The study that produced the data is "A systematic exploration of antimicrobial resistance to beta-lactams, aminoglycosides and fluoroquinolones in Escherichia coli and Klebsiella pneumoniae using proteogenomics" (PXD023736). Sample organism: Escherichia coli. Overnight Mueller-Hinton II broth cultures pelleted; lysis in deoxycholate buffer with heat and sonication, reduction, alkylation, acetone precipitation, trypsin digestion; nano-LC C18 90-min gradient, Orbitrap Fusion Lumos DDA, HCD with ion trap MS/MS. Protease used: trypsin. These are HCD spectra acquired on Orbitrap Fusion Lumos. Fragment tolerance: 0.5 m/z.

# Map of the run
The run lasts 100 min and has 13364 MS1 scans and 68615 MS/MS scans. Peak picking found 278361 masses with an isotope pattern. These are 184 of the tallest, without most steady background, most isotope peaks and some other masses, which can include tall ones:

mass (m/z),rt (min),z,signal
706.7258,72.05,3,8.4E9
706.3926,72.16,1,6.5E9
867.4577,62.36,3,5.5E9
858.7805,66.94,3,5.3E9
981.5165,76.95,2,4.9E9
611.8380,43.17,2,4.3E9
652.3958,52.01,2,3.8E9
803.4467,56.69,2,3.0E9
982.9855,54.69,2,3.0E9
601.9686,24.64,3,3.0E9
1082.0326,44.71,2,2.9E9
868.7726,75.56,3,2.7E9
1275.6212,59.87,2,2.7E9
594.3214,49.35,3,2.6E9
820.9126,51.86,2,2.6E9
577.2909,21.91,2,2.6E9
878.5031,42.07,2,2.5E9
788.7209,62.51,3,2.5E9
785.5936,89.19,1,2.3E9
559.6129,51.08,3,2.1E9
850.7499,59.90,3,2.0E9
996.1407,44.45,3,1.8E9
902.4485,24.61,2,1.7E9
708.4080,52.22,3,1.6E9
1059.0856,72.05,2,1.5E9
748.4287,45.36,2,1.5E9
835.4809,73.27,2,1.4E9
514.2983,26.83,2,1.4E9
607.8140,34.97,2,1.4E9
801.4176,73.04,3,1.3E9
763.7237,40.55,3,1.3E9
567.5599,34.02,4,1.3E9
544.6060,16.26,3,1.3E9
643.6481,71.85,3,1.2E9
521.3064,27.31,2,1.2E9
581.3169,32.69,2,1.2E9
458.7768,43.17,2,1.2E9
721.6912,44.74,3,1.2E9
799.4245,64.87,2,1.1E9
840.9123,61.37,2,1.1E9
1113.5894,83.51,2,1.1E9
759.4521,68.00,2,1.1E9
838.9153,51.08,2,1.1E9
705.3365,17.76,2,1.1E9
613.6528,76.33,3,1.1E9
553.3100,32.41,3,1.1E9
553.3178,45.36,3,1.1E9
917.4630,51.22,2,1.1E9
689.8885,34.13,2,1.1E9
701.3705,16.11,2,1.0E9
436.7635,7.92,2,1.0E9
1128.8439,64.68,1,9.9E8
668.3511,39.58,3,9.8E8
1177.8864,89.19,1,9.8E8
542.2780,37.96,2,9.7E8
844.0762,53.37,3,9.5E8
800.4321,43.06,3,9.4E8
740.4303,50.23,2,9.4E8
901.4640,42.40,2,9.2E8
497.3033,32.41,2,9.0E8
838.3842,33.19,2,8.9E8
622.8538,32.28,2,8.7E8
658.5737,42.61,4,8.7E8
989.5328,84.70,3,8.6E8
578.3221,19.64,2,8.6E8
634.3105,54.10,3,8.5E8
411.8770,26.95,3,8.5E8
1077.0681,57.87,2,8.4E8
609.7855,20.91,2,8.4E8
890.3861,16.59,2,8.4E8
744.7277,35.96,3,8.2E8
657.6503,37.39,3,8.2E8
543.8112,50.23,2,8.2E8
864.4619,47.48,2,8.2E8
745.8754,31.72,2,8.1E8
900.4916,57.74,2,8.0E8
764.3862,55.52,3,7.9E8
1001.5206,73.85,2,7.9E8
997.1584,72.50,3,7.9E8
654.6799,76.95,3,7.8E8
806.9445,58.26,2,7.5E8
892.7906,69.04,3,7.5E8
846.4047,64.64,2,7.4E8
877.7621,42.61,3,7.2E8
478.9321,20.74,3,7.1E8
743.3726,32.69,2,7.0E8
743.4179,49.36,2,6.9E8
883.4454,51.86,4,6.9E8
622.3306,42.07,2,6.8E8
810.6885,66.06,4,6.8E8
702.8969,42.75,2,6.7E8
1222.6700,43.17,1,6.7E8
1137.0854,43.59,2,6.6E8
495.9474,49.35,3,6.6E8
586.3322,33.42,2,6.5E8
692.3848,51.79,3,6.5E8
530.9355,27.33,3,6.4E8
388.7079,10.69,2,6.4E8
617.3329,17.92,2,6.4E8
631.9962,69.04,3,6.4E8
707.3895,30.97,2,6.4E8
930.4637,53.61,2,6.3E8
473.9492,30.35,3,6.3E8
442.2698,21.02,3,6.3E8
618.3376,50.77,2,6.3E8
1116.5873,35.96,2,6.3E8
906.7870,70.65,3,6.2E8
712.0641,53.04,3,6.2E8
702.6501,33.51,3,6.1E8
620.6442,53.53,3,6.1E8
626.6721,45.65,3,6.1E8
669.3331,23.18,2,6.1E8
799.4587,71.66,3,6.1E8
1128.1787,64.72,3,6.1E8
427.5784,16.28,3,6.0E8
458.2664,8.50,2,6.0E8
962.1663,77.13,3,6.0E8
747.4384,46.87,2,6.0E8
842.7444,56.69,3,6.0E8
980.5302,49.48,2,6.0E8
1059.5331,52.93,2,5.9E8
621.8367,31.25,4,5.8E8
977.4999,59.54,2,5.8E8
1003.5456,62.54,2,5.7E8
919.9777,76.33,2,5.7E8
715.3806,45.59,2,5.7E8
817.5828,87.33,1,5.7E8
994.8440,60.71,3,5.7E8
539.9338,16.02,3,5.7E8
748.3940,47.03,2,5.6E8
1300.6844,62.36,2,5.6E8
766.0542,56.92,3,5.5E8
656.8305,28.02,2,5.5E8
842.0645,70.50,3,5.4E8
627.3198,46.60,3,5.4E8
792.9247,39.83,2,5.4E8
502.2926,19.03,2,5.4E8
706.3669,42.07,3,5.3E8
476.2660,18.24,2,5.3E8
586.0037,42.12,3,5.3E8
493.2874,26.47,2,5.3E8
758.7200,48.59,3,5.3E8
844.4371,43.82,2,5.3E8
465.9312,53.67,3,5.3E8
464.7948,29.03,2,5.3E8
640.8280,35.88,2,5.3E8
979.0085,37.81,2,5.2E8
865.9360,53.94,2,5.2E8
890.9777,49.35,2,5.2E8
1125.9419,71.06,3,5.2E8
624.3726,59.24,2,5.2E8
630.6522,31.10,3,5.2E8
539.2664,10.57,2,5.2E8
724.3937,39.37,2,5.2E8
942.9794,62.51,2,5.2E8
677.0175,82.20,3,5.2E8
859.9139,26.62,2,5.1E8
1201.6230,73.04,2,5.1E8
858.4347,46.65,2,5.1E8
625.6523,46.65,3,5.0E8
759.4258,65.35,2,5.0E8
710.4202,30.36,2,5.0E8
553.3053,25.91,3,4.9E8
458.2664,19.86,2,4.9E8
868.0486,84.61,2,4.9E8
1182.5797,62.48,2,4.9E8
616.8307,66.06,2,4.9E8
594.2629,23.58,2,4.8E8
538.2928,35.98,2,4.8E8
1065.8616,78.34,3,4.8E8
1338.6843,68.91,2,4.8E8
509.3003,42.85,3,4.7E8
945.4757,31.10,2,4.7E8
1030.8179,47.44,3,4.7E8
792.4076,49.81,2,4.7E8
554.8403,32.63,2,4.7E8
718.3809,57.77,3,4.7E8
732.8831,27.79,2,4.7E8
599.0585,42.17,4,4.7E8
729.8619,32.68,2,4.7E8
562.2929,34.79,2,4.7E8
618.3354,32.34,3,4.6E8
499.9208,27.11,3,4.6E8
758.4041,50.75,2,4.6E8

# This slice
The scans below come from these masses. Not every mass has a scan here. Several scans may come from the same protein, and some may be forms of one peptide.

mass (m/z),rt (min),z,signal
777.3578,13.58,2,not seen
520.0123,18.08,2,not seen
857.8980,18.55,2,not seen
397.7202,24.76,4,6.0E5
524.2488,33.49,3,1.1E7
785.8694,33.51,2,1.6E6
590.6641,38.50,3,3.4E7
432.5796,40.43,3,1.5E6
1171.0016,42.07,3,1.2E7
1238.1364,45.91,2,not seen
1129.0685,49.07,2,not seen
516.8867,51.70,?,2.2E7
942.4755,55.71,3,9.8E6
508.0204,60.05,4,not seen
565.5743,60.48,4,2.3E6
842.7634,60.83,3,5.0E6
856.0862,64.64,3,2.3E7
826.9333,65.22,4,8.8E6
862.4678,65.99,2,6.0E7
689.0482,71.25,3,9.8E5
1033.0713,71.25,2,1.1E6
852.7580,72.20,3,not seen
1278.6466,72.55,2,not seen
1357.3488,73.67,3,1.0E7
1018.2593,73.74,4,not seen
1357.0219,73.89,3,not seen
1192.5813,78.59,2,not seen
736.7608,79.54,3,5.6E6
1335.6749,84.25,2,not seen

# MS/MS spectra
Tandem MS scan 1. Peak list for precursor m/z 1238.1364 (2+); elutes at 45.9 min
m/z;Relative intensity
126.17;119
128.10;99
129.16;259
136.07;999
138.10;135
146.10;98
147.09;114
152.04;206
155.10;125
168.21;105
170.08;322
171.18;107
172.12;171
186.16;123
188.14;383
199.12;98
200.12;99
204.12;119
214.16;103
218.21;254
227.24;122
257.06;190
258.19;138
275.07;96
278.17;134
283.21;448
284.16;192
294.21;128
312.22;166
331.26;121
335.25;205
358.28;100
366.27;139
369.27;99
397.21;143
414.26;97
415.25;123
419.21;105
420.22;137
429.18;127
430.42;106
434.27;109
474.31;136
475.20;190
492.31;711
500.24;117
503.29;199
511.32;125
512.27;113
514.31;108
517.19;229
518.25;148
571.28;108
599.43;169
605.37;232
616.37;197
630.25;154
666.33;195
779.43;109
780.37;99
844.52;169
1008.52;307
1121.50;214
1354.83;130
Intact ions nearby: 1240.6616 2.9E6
Assignment: LDHHYLNDIPGLENPTSEVLAK, confident
Source protein: 6-carboxy-5,6,7,8-tetrahydropterin synthase (queD, P65871)
Ion assignments:
129.16 → y1-H2O
136.07 → Imm-Y
147.09 → y1
200.12 → y2-H2O
218.21 → y2
331.26 → y3
366.27 → b3
475.20 → a4
503.29 → b4
666.33 → b5
779.43 → b6
844.52 → y8
1008.52 → b8
1121.50 → b9
1354.83 → y13

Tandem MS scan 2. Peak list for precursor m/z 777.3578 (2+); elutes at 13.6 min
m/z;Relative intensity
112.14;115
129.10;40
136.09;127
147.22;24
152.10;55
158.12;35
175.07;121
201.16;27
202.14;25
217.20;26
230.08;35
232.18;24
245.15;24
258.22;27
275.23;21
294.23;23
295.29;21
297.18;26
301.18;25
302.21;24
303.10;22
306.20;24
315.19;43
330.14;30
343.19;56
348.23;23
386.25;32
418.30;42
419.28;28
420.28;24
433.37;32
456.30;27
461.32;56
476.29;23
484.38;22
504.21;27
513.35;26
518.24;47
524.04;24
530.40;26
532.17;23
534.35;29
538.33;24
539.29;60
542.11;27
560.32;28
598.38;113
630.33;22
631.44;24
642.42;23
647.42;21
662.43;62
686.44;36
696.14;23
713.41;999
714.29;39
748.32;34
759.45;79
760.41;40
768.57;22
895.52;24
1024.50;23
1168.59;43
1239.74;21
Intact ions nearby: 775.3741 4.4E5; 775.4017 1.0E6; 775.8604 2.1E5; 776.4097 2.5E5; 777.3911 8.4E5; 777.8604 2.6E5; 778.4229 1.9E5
Assignment: ISNAGSEFTENEQK, probable
Source protein: HTH-type transcriptional regulator MurR (murR, P77245)
Ion assignments:
129.10 → y1-H2O
147.22 → y1
201.16 → b2
258.22 → y2-NH3
275.23 → y2
297.18 → b3-H2O
315.19 → b3
518.24 → y4
530.40 → b6
630.33 → y5-NH3
647.42 → y5
748.32 → y6
895.52 → y7
1024.50 → y8
1168.59 → y10

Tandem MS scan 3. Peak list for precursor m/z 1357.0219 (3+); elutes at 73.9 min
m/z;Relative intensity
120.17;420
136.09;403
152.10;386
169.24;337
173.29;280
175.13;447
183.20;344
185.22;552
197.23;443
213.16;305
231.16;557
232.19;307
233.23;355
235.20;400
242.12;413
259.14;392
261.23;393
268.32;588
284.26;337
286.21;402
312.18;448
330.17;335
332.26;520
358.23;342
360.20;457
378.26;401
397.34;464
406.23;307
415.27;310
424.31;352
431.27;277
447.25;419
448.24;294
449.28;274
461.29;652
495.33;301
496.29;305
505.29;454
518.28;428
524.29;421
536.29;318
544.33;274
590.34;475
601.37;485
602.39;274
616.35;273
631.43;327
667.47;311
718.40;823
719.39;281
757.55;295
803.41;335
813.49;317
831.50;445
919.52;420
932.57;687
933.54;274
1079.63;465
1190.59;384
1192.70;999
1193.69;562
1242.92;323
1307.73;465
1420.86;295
Assignment: LATEFSGNVPVLNAGDGSNQHPTQTLLDLFTIQETQGR, probable
Source protein: Aspartate carbamoyltransferase catalytic subunit (pyrB, P0A788)
Ion assignments:
120.17 → Imm-F
175.13 → y1
185.22 → b2
232.19 → y2
286.21 → b3
360.20 → y3
415.27 → b4
461.29 → y4
544.33 → b5-H2O
590.34 → y5
718.40 → y6
719.39 → y6 isotope
831.50 → y7
919.52 → b9
932.57 → y8
933.54 → y8 isotope
1079.63 → y9
1192.70 → y10
1193.69 → y10 isotope
1242.92 → y22^2+
1307.73 → y11
1420.86 → y12

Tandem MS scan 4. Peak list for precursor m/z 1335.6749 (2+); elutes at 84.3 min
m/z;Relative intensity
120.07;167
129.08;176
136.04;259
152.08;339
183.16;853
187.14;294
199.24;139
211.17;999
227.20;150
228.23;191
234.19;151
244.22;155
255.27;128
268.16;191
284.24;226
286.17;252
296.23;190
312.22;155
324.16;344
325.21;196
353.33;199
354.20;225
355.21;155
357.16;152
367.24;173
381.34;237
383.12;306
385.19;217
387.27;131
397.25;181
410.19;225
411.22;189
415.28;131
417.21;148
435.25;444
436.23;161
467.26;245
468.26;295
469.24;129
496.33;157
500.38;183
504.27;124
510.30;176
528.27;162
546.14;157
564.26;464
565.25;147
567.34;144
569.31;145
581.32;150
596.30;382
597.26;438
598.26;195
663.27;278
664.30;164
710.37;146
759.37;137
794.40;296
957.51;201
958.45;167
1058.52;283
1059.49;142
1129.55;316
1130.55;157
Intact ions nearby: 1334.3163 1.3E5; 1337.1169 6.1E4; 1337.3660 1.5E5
Assignment: GEVPLIGFSGSPWTLATYMVEGGSSK, probable
Source protein: Uroporphyrinogen decarboxylase (hemE, Q8X6X5)
Ion assignments:
120.07 → Imm-F
129.08 → y1-H2O
136.04 → Imm-Y
187.14 → b2
234.19 → y2
268.16 → b3-H2O
286.17 → b3
383.12 → b4
417.21 → y5-H2O
435.25 → y5
436.23 → y5 isotope
468.26 → a5
496.33 → b5
564.26 → y6
565.25 → y6 isotope
581.32 → a6
663.27 → y7
794.40 → y8
957.51 → y9 or b10
1058.52 → y10
1059.49 → y10 isotope
1129.55 → y11
1130.55 → y11 isotope

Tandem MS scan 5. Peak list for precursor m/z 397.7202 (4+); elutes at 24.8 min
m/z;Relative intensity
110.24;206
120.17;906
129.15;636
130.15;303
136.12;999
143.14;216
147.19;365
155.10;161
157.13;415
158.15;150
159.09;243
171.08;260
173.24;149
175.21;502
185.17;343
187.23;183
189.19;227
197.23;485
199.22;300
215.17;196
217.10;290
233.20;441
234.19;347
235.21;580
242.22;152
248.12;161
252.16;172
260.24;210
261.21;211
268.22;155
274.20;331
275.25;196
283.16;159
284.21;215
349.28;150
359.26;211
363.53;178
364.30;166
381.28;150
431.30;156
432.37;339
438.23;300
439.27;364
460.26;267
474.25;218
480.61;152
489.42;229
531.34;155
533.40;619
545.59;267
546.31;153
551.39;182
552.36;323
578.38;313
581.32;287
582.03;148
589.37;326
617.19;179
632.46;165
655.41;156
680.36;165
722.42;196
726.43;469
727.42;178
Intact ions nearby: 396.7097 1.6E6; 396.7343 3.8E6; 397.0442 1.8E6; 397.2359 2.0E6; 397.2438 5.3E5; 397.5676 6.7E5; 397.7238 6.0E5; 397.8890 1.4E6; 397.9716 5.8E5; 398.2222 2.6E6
Assignment: ELLAALNHHETALR, confident
Source protein: Porphobilinogen deaminase (hemC, Q8XAP3)
Ion assignments:
110.24 → Imm-H
157.13 → y1-H2O
175.21 → y1
215.17 → a2
359.26 → y3
363.53 → b7^2+
432.37 → y7^2+
460.26 → y4
489.42 → y8^2+
581.32 → y10^2+
589.37 → y5
617.19 → y11^2+
726.43 → y6
727.42 → y6 isotope

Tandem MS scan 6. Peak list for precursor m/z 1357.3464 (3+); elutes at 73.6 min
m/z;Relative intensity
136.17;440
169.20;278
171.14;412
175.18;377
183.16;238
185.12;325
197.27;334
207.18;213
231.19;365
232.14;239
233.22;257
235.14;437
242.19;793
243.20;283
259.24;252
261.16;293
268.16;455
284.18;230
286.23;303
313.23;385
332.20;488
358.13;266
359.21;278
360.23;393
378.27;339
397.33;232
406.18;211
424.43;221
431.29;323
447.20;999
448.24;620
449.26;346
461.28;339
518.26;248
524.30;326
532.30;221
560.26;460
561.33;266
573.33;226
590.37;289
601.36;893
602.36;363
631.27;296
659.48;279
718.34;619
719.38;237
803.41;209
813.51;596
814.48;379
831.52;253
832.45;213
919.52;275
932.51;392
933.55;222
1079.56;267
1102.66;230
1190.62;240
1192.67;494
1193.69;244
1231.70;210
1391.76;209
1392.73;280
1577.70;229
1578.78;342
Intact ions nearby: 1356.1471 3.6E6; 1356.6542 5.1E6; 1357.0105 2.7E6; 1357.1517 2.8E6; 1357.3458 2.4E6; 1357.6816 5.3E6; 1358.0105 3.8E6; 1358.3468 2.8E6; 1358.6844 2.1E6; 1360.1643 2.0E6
Assignment: LATEFSGNVPVLNAGDGSNQHPTQTLLDLFTIQETQGR as its M+1 isotope, possible; alternatively LATEFSGNVPVLN[Deamidated]AGDGSNQHPTQTLLDLFTIQETQGR, unlikely; alternatively LATEFSGNVPVLNAGDGSN[Deamidated]QHPTQTLLDLFTIQETQGR, unlikely
Source protein: Aspartate carbamoyltransferase catalytic subunit (pyrB, P0A788), if the peptide is right
Ion assignments for the leading candidate:
175.18 → y1
185.12 → b2
231.19 → y4^2+
232.14 → y2
268.16 → b3-H2O
286.23 → b3
360.23 → y3
397.33 → b4-H2O
461.28 → y4
573.33 → y5-NH3
590.37 → y5
631.27 → b6-H2O
718.34 → y6
719.38 → y6 isotope
803.41 → b8-NH3
831.52 → y7
919.52 → b9
932.51 → y8
933.55 → y8 isotope
1079.56 → y9
1192.67 → y10
1193.69 → y10 isotope

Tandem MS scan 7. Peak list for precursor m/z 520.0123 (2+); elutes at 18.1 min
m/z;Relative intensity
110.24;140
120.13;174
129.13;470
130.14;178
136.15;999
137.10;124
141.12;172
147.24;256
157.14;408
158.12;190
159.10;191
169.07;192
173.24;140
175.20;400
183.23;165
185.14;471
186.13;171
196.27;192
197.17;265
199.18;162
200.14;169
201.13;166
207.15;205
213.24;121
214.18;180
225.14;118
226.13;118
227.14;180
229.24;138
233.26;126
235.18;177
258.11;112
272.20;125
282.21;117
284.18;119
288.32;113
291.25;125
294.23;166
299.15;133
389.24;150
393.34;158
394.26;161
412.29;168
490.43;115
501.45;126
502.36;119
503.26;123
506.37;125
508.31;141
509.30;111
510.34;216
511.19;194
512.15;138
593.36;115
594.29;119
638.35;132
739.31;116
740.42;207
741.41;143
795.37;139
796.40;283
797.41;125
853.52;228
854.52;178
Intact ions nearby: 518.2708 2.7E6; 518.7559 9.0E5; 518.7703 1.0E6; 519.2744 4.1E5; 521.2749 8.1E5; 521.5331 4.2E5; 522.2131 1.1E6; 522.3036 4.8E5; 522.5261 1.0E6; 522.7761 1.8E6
Assignment: no confident match

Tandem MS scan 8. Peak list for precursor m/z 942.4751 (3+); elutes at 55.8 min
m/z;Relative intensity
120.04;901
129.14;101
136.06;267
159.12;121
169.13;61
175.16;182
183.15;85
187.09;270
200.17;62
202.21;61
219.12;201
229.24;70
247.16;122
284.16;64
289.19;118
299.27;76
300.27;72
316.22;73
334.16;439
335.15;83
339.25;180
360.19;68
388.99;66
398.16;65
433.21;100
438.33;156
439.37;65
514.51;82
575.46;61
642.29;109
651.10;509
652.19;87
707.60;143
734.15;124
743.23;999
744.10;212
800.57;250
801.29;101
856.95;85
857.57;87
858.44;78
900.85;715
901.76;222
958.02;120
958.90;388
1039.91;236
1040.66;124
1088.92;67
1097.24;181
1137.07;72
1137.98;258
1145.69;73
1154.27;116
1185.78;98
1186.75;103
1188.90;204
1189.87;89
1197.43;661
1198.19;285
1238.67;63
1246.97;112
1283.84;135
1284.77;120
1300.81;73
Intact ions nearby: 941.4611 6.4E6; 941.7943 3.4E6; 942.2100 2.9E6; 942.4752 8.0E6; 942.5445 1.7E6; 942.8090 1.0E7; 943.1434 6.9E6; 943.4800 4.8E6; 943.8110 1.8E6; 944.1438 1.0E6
Assignment: DAFVSNNYDSLDALPAGSIVGTSSLRR, confident
Source protein: Porphobilinogen deaminase (hemC, Q8XAP3)
Ion assignments:
120.04 → Imm-F
136.06 → Imm-Y
159.12 → a2
169.13 → b2-H2O
175.16 → y1
187.09 → b2
316.22 → b3-H2O
334.16 → b3
360.19 → y6^2+
388.99 → y7^2+
433.21 → b4
438.33 → y8^2+
651.10 → y13^2+
707.60 → y14^2+
734.15 → y15-H2O^2+
743.23 → y15^2+
800.57 → y16^2+
856.95 → y17^2+
900.85 → y18^2+
958.02 → y19^2+
1039.91 → y20^2+
1185.78 → y12-H2O
1186.75 → y12-NH3
1197.43 → y23^2+
1246.97 → y24^2+
1300.81 → y13

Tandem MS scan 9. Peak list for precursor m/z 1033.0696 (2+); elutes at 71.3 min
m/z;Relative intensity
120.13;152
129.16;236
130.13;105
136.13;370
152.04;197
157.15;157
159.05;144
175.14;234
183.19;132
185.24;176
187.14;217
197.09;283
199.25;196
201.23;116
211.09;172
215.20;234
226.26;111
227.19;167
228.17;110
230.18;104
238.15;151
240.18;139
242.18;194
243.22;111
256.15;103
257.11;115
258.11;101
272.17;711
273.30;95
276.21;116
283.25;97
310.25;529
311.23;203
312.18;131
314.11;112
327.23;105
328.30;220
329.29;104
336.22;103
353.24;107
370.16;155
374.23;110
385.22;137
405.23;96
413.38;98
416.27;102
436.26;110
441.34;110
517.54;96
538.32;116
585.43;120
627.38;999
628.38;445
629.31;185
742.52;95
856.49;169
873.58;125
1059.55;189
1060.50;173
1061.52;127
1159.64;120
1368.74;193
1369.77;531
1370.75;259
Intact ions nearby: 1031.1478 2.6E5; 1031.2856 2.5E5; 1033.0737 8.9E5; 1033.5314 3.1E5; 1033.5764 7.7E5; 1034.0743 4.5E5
Assignment: ITLLQQPLVWMDGPANLR, confident
Source protein: Omega-amidase YafV (yafV, Q47679)
Ion assignments:
157.15 → y1-H2O
159.05 → Imm-W
175.14 → y1
187.14 → a2
197.09 → b2-H2O
215.20 → b2
310.25 → b3-H2O
328.30 → b3
385.22 → y3-NH3
413.38 → a4
441.34 → b4
627.38 → y6
628.38 → y6 isotope
742.52 → y7
873.58 → y8
1059.55 → y9
1368.74 → y12

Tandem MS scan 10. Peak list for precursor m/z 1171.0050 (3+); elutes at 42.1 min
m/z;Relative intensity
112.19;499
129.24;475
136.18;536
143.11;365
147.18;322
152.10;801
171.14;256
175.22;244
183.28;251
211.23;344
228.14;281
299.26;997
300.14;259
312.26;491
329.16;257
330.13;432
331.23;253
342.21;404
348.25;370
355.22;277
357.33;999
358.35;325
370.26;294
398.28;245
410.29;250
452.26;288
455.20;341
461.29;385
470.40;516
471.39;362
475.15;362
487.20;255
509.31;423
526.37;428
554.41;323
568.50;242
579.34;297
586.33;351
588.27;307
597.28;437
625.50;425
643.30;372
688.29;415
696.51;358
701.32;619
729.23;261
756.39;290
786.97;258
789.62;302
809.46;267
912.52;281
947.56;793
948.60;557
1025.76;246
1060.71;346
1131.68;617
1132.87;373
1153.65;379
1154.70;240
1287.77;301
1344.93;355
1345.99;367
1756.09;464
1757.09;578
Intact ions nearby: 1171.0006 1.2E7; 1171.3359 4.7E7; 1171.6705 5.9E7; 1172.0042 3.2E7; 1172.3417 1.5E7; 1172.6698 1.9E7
Assignment: TIIM[Oxidation]QWFMYGGGVLGLGLLLGLVLPHLIPSRK as its M+2 isotope, likely; alternatively TIIMQWFM[Oxidation]YGGGVLGLGLLLGLVLPHLIPSRK as its M+2 isotope, unlikely
The peaks do not settle the modification site.
Source protein: Uncharacterized protein YgiM (ygiM, P0ADU0)
Ion assignments for the leading candidate:
136.18 → Imm-Y
147.18 → y1
152.10 → y2^2+
357.33 → y6^2+
475.15 → b4
487.20 → y4
947.56 → y8
1060.71 → y9
1287.77 → y25^2+ or b10

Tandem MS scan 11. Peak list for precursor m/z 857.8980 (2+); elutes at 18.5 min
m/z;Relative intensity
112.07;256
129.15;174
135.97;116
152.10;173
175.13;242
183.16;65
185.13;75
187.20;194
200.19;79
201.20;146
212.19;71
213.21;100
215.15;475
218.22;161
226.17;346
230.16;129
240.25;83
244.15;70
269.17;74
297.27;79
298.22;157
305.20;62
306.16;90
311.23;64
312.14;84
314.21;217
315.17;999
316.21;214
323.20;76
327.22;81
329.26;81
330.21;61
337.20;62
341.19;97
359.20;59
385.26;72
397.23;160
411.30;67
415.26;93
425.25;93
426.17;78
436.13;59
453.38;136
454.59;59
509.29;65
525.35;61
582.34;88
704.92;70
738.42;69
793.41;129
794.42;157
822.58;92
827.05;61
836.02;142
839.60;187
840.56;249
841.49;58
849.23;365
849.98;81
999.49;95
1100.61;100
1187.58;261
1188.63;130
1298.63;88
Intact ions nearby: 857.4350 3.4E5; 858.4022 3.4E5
Assignment: KAN[Deamidated]TSSMDYYHQLR, unlikely; alternatively KANTSSMDYYHQ[Deamidated]LR, unlikely
The peaks do not settle the modification site.
Source protein: Bifunctional aspartokinase/homoserine dehydrogenase 1 (thrA, P00561), if the peptide is right
Ion assignments for the leading candidate:
135.97 → Imm-Y
175.13 → y1
183.16 → b2-NH3
200.19 → b2
297.27 → b3-H2O
298.22 → b3-NH3
315.17 → b3
849.23 → p-H2O^2+
999.49 → b9

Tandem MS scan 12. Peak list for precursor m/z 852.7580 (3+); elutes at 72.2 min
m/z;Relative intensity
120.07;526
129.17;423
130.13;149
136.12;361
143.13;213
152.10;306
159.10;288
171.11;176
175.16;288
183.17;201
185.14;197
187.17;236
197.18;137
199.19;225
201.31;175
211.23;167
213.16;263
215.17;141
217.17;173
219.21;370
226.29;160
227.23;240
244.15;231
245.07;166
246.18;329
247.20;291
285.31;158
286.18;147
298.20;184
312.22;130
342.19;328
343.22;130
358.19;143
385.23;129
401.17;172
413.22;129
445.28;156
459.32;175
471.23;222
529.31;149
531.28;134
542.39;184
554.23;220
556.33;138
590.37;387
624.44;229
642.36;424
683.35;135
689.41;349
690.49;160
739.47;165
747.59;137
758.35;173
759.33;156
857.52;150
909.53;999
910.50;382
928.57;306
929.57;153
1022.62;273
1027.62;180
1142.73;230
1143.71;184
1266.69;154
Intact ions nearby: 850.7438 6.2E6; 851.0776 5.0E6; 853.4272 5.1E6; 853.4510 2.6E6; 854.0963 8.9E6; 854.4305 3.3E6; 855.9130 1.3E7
Assignment: ADVDKLPIPDPEDELGYVMNAVR, confident
Source protein: Uroporphyrinogen decarboxylase (hemE, Q8X6X5)
Ion assignments:
136.12 → Imm-Y
159.10 → a2
175.16 → y1
187.17 → b2
401.17 → b4
459.32 → y4
529.31 → b5
590.37 → y5
624.44 → b6-H2O
642.36 → b6
689.41 → y6
690.49 → y6 isotope
739.47 → b7
909.53 → y8
910.50 → y8 isotope
1022.62 → y9
1266.69 → y11

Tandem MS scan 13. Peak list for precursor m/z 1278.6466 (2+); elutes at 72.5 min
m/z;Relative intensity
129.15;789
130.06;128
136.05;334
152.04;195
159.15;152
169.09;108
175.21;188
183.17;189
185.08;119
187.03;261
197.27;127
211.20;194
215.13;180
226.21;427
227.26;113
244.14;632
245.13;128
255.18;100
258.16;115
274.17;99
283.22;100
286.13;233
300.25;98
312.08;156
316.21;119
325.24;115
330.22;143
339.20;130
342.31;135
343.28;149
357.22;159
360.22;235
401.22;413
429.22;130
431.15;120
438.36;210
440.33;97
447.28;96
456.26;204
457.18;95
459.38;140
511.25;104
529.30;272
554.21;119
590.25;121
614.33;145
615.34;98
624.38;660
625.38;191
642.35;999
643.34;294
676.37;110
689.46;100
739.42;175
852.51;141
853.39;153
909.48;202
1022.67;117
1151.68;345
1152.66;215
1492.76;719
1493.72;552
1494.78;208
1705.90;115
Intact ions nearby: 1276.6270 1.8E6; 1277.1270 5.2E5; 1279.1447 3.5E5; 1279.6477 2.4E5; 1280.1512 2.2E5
The same neutral mass as scan 12, at another charge and at about the same time. The peaks in common include that scan's b6, b7, y1, y4, y5, y6, y8 and y9.
Assignment: ADVDKLPIPDPEDELGYVMNAVR, probable
Source protein: Uroporphyrinogen decarboxylase (hemE, Q8X6X5)
Ion assignments:
136.05 → Imm-Y
159.15 → a2
169.09 → b2-H2O
175.21 → y1
187.03 → b2
258.16 → a3
274.17 → y2
286.13 → b3
401.22 → b4
459.38 → y4
511.25 → b5-H2O
529.30 → b5
590.25 → y5
614.33 → a6
624.38 → b6-H2O
642.35 → b6
643.34 → b6 isotope
689.46 → y6
739.42 → b7
852.51 → y7 or b8
909.48 → y8
1022.67 → y9
1151.68 → y10
1152.66 → y10 isotope
1492.76 → y13
1493.72 → y13 isotope

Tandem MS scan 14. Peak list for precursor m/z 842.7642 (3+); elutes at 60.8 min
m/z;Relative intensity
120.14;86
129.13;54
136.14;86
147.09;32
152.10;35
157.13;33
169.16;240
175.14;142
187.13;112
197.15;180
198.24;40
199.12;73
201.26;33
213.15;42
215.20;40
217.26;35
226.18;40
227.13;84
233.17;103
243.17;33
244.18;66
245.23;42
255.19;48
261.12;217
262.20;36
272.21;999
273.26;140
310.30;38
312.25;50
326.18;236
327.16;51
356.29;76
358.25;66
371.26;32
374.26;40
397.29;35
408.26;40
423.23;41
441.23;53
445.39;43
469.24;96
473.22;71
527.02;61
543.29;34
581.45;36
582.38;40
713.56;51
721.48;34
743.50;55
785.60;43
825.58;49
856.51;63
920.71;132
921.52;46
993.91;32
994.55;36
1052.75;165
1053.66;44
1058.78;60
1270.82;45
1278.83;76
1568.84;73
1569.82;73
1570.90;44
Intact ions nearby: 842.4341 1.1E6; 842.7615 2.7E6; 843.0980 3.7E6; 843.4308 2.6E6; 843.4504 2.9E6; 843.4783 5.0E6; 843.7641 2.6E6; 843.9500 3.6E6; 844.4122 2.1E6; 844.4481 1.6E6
Assignment: DVPVEFPQGLGLVTIC[Carbamidomethyl]EREDPR, probable
Source protein: Porphobilinogen deaminase (hemC, Q8XAP3)
Ion assignments:
120.14 → Imm-F
157.13 → y1-H2O
175.14 → y1
187.13 → a2
197.15 → b2-H2O
215.20 → b2
255.19 → y2-NH3
272.21 → y2
312.25 → b3
920.71 → y16^2+
993.91 → y17^2+
1058.78 → y18^2+

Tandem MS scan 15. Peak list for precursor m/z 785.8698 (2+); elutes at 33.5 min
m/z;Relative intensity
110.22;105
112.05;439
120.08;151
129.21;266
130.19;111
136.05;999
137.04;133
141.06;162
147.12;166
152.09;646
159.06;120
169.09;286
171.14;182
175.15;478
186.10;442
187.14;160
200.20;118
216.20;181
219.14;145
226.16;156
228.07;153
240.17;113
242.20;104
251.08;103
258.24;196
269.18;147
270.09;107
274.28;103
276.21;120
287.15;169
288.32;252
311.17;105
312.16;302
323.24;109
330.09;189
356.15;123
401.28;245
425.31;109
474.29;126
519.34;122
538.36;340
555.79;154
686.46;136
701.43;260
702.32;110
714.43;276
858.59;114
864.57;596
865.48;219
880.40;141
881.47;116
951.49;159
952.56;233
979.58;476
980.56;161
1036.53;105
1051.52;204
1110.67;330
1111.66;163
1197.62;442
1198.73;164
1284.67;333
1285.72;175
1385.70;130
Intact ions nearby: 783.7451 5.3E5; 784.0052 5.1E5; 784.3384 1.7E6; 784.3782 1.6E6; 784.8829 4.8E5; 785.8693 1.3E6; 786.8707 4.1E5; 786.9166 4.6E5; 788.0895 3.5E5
Assignment: ANTSSMDYYHLLR, confident
Source protein: a variant or close relative of Bifunctional aspartokinase/homoserine dehydrogenase 1 (thrA, P00561)
Ion assignments:
110.22 → Imm-H
136.05 → Imm-Y
169.09 → b2-NH3
175.15 → y1
186.10 → b2
269.18 → b3-H2O
287.15 → b3
288.32 → y2
356.15 → b4-H2O
401.28 → y3
538.36 → y4
555.79 → y8^2+
701.43 → y5
702.32 → y5 isotope
864.57 → y6
865.48 → y6 isotope
979.58 → y7
980.56 → y7 isotope
1110.67 → y8
1111.66 → y8 isotope
1197.62 → y9
1198.73 → y9 isotope
1284.67 → y10
1285.72 → y10 isotope
1385.70 → y11

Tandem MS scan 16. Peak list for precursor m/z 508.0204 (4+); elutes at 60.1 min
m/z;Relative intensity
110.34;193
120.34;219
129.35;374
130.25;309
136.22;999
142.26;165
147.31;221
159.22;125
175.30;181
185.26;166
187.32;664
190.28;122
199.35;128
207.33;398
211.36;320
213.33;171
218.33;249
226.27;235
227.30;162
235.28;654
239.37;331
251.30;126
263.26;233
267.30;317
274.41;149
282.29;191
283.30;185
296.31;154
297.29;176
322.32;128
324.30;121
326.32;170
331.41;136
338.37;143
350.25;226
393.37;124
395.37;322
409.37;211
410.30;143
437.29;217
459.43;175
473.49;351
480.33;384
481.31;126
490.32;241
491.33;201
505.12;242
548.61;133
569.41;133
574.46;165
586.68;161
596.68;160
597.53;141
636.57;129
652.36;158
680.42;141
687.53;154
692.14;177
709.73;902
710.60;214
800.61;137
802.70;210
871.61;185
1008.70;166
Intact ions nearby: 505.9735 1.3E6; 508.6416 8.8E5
Assignment: MMYADPQALHALLDKLAK, confident
Source protein: Uroporphyrinogen decarboxylase (hemE, Q8X6X5)
Ion assignments:
110.34 → Imm-H
129.35 → y1-H2O
136.22 → Imm-Y
147.31 → y1
218.33 → y2
235.28 → a2
263.26 → b2
331.41 → y3
459.43 → y4
473.49 → y13^3+
505.12 → y9^2+
574.46 → y5
687.53 → y6
709.73 → y13^2+
800.61 → y7
802.70 → y15^2+
871.61 → y8
1008.70 → y9

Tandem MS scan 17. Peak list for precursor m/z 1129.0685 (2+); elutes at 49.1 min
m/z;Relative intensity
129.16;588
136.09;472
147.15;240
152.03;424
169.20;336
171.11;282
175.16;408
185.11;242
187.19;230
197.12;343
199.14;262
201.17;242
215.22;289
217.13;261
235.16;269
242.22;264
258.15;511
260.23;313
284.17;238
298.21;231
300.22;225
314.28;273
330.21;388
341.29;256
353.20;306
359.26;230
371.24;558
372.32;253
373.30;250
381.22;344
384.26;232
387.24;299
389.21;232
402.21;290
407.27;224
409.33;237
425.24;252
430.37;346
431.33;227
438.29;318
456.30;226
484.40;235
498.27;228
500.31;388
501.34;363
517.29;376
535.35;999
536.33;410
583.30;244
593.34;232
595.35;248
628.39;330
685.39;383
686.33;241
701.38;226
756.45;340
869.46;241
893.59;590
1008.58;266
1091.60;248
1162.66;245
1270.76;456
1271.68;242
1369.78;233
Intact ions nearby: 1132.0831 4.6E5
Assignment: EIQETTWVFDDHAAIVVQR, confident
Source protein: Chaperone modulatory protein CbpM (cbpM, P63265)
Ion assignments:
175.16 → y1
215.22 → a2
353.20 → b3-H2O
371.24 → b3
384.26 → y3-H2O
402.21 → y3
484.40 → y4-NH3
500.31 → b4
583.30 → b5-H2O
685.39 → y6 or y12^2+
756.45 → y7
893.59 → y8
1008.58 → y9
1270.76 → y11
1271.68 → y11 isotope
1369.78 → y12

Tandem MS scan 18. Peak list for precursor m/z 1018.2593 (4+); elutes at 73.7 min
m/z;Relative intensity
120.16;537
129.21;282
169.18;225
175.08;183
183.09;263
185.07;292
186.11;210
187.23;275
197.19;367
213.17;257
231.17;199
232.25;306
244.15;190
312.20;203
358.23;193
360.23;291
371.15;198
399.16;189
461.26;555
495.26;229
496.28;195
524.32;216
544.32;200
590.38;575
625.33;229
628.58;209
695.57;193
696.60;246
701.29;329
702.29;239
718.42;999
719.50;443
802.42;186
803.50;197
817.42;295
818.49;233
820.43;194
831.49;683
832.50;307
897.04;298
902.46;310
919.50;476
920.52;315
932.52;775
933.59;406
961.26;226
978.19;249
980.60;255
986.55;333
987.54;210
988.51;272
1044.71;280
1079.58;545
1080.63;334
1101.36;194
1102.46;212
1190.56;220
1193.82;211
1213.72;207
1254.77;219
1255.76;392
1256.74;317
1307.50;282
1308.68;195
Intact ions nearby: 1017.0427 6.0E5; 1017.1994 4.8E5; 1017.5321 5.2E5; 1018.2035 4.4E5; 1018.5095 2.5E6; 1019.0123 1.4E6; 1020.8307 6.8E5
Assignment: LATEFSGNVPVLN[Deamidated]AGDGSNQHPTQTLLDLFTIQETQGR, unlikely; alternatively LATEFSGNVPVLNAGDGSN[Deamidated]QHPTQTLLDLFTIQETQGR, unlikely; alternatively LATEFSGNVPVLNAGDGSNQHPTQTLLDLFTIQETQGR as its M+1 isotope, unlikely; alternatively LATEFSGNVPVLNAGDGSNQHPTQTLLDLFTIQ[Deamidated]ETQGR, unlikely
Source protein: Aspartate carbamoyltransferase catalytic subunit (pyrB, P0A788), if the peptide is right
Ion assignments for the leading candidate:
120.16 → Imm-F
175.08 → y1
185.07 → b2
231.17 → y4^2+
232.25 → y2
360.23 → y3
461.26 → y4
544.32 → b5-H2O
590.38 → y5
718.42 → y6
719.50 → y6 isotope
802.42 → b8-H2O
820.43 → b8
831.49 → y7
832.50 → y7 isotope
902.46 → b9-NH3
919.50 → b9
920.52 → b9 isotope
932.52 → y8
933.59 → y8 isotope
978.19 → b20-H2O^2+
988.51 → a10
1079.58 → y9
1080.63 → y9 isotope

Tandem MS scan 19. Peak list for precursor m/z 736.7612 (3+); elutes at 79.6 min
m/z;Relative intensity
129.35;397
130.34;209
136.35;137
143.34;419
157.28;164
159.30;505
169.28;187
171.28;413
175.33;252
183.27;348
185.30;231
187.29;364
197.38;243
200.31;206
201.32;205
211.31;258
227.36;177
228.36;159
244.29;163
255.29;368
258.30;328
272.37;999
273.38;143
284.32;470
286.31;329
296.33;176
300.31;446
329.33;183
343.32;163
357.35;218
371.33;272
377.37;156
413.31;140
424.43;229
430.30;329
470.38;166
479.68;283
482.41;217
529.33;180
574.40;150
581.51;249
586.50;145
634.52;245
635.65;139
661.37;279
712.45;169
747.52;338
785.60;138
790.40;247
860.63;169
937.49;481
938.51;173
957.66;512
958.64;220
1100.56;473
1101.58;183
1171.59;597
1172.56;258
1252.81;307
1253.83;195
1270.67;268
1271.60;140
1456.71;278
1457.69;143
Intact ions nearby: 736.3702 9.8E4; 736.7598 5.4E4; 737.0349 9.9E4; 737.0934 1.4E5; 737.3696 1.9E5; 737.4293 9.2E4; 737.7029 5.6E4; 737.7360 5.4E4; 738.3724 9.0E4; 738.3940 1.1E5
Assignment: WIWDQVKPVVPLLSAVMVK, probable
Source protein: 6-carboxy-5,6,7,8-tetrahydropterin synthase (queD, P65871)
Ion assignments:
159.30 → Imm-W
272.37 → a2
300.31 → b2
377.37 → y3
479.68 → y9^2+
634.52 → y6
712.45 → b5-NH3
747.52 → y7
860.63 → y8
957.66 → y9
958.64 → y9 isotope
1252.81 → y12
1253.83 → y12 isotope

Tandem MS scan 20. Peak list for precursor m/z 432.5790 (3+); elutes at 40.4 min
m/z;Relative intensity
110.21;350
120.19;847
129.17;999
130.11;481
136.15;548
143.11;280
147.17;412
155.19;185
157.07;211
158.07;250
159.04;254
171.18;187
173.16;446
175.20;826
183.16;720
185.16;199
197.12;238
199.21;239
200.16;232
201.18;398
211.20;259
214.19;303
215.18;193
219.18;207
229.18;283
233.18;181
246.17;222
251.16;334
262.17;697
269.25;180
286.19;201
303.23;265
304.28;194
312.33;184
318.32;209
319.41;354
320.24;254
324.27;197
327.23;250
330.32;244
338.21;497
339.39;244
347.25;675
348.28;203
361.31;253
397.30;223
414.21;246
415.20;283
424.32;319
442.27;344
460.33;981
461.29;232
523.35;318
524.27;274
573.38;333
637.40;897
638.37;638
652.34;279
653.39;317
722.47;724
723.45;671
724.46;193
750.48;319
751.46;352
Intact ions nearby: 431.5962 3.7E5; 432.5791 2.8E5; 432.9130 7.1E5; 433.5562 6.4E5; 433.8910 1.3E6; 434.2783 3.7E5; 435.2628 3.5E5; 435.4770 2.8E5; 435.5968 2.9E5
Assignment: SLHWQALLTAR, confident
Source protein: Omega-amidase YafV (yafV, Q47679)
Ion assignments:
110.21 → Imm-H
159.04 → Imm-W
173.16 → a2
175.20 → y1
183.16 → b2-H2O
201.18 → b2
229.18 → y2-NH3
246.17 → y2
338.21 → b3
347.25 → y3
460.33 → y4
461.29 → y4 isotope
573.38 → y5
652.34 → b5

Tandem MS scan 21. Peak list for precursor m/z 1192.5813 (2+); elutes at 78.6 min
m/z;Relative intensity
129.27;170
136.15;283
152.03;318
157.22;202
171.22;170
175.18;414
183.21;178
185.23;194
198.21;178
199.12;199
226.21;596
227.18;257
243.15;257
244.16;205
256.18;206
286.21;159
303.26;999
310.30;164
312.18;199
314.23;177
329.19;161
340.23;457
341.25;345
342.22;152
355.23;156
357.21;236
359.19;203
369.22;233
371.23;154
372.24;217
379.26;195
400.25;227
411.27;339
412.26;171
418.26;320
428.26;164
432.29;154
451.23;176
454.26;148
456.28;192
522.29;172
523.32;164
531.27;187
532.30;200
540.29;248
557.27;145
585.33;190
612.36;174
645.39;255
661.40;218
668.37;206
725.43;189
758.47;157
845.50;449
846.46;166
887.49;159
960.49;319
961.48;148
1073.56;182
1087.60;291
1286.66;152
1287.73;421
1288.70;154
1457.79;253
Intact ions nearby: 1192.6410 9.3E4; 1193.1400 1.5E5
Assignment: GAPQDAEQMGISLAEELLNNGAR, probable
Source protein: Porphobilinogen deaminase (hemC, Q8XAP3)
Ion assignments:
129.27 → b2
157.22 → y1-H2O
175.18 → y1
198.21 → a3
226.21 → b3
286.21 → y3-NH3
303.26 → y3
400.25 → y4-NH3
451.23 → b5-H2O
522.29 → b6-H2O
531.27 → y5
540.29 → b6
1286.66 → y12

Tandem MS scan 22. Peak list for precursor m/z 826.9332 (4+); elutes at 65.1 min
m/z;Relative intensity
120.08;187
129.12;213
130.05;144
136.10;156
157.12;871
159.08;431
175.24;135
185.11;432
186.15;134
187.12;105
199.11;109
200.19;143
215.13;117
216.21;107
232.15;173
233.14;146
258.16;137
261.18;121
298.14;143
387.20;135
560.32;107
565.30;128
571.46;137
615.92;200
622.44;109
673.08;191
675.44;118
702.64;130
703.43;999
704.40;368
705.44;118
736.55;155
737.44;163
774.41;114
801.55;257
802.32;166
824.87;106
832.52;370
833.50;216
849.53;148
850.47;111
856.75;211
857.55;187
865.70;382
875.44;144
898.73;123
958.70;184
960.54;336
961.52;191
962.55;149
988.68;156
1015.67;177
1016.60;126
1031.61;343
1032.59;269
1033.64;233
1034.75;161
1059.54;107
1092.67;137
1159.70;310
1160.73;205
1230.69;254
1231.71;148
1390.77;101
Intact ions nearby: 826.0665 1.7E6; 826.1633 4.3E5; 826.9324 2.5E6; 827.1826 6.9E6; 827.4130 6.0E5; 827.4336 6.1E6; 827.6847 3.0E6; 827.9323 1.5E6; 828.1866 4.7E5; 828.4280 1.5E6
Assignment: ALLTNVHGLNLENWQEELAQAKEPFNLGR, confident
Source protein: Bifunctional aspartokinase/homoserine dehydrogenase 1 (thrA, P00561)
Ion assignments:
120.08 → Imm-F
157.12 → y1-H2O or a2
159.08 → Imm-W
175.24 → y1
185.11 → b2
215.13 → y2-NH3
232.15 → y2
298.14 → b3
615.92 → y11^2+
703.43 → y6
704.40 → y6 isotope
801.55 → y14^2+
832.52 → y7
833.50 → y7 isotope
865.70 → y15^2+
898.73 → y23^3+
958.70 → y16^2+
960.54 → y8
961.52 → y8 isotope
1015.67 → y17^2+ or b10-H2O
1031.61 → y9
1032.59 → y9 isotope
1159.70 → y10
1160.73 → y10 isotope
1230.69 → y11
1231.71 → y11 isotope

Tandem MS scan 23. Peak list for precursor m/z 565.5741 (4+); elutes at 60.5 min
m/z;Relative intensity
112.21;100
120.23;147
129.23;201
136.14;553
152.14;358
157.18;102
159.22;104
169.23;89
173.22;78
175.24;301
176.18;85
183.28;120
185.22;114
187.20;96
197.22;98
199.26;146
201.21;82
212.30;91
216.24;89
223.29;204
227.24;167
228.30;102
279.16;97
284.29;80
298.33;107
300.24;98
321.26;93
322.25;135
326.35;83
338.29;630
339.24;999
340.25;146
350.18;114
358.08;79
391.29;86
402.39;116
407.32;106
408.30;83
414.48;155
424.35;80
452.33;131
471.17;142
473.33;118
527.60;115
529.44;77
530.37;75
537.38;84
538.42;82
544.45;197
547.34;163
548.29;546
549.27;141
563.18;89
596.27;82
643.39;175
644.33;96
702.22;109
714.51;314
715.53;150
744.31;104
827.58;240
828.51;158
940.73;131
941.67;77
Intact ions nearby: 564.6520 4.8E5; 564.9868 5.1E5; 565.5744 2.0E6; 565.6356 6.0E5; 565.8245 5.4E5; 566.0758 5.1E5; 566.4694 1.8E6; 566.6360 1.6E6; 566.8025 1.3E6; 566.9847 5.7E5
Assignment: LSKLDNGEYDAIILAVAGLKR, confident
Source protein: Porphobilinogen deaminase (hemC, Q8XAP3)
Ion assignments:
136.14 → Imm-Y
152.14 → y2^2+
157.18 → y1-H2O
173.22 → a2
175.24 → y1
201.21 → b2
322.25 → y6^2+
358.08 → y7^2+
424.35 → b4-H2O
473.33 → y4
527.60 → y10^2+
529.44 → a5
544.45 → y5
563.18 → y11^2+
643.39 → y6 or a6
702.22 → y13^2+
714.51 → y7
715.53 → y7 isotope
827.58 → y8
828.51 → y8 isotope
940.73 → y9
941.67 → y9 isotope

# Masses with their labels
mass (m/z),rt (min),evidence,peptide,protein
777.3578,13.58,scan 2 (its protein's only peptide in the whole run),ISNAGSEFTENEQK,murR (rests on one peptide)
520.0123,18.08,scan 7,no label,-
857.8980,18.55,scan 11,KAN[Deamidated]TSSMDYYHQLR (only a guess),"thrA, if the peptide is right"
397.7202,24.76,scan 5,ELLAALNHHETALR,hemC
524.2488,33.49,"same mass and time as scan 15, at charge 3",ANTSSMDYYHLLR,a variant or close relative of thrA
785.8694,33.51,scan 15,ANTSSMDYYHLLR,a variant or close relative of thrA
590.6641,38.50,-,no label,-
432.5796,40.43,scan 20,SLHWQALLTAR,yafV
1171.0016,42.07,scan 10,TIIM[Oxidation]QWFMYGGGVLGLGLLLGLVLPHLIPSRK as its M+2 isotope (site uncertain),ygiM
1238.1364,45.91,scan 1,LDHHYLNDIPGLENPTSEVLAK,queD
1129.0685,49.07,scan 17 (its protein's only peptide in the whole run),EIQETTWVFDDHAAIVVQR,cbpM (rests on one peptide)
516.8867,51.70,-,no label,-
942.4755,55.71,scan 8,DAFVSNNYDSLDALPAGSIVGTSSLRR,hemC
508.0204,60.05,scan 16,MMYADPQALHALLDKLAK,hemE
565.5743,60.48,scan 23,LSKLDNGEYDAIILAVAGLKR,hemC
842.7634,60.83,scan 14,DVPVEFPQGLGLVTIC[Carbamidomethyl]EREDPR,hemC
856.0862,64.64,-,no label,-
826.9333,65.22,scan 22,ALLTNVHGLNLENWQEELAQAKEPFNLGR,thrA
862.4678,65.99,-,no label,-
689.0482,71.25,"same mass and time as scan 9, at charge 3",ITLLQQPLVWMDGPANLR,yafV
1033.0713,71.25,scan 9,ITLLQQPLVWMDGPANLR,yafV
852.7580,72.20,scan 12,ADVDKLPIPDPEDELGYVMNAVR,hemE
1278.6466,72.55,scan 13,ADVDKLPIPDPEDELGYVMNAVR,hemE
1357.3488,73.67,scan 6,LATEFSGNVPVLNAGDGSNQHPTQTLLDLFTIQETQGR as its M+1 isotope (uncertain),"pyrB, if the peptide is right"
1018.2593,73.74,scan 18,LATEFSGNVPVLN[Deamidated]AGDGSNQHPTQTLLDLFTIQETQGR (only a guess),"pyrB, if the peptide is right"
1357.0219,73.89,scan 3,LATEFSGNVPVLNAGDGSNQHPTQTLLDLFTIQETQGR,pyrB
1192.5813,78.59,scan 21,GAPQDAEQMGISLAEELLNNGAR,hemC
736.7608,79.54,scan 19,WIWDQVKPVVPLLSAVMVK,queD
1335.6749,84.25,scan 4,GEVPLIGFSGSPWTLATYMVEGGSSK,hemE

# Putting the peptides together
- Scans 1 and 19: 2 peptides of 6-carboxy-5,6,7,8-tetrahydropterin synthase (queD, P65871). These scans cover residues 69-109 of its 121 residues.
- Scans 4, 12, 13 and 16: 3 peptides of Uroporphyrinogen decarboxylase (hemE, Q8X6X5). These scans cover residues 107-129, 137-162 and 170-187 of its 354 residues.
- Scans 5, 8, 14, 21 and 23: 5 peptides of Porphobilinogen deaminase (hemC, Q8XAP3). These scans cover residues 84-132, 156-176, 214-227 and 278-300 of its 313 residues.
- Scans 9 and 20: 2 peptides of Omega-amidase YafV (yafV, Q47679). These scans cover residues 6-23 and 170-180 of its 256 residues.
- Scans 15 and 22: 2 peptides of Bifunctional aspartokinase/homoserine dehydrogenase 1 (thrA, P00561) or of its close relatives. Scan 11 may belong here too.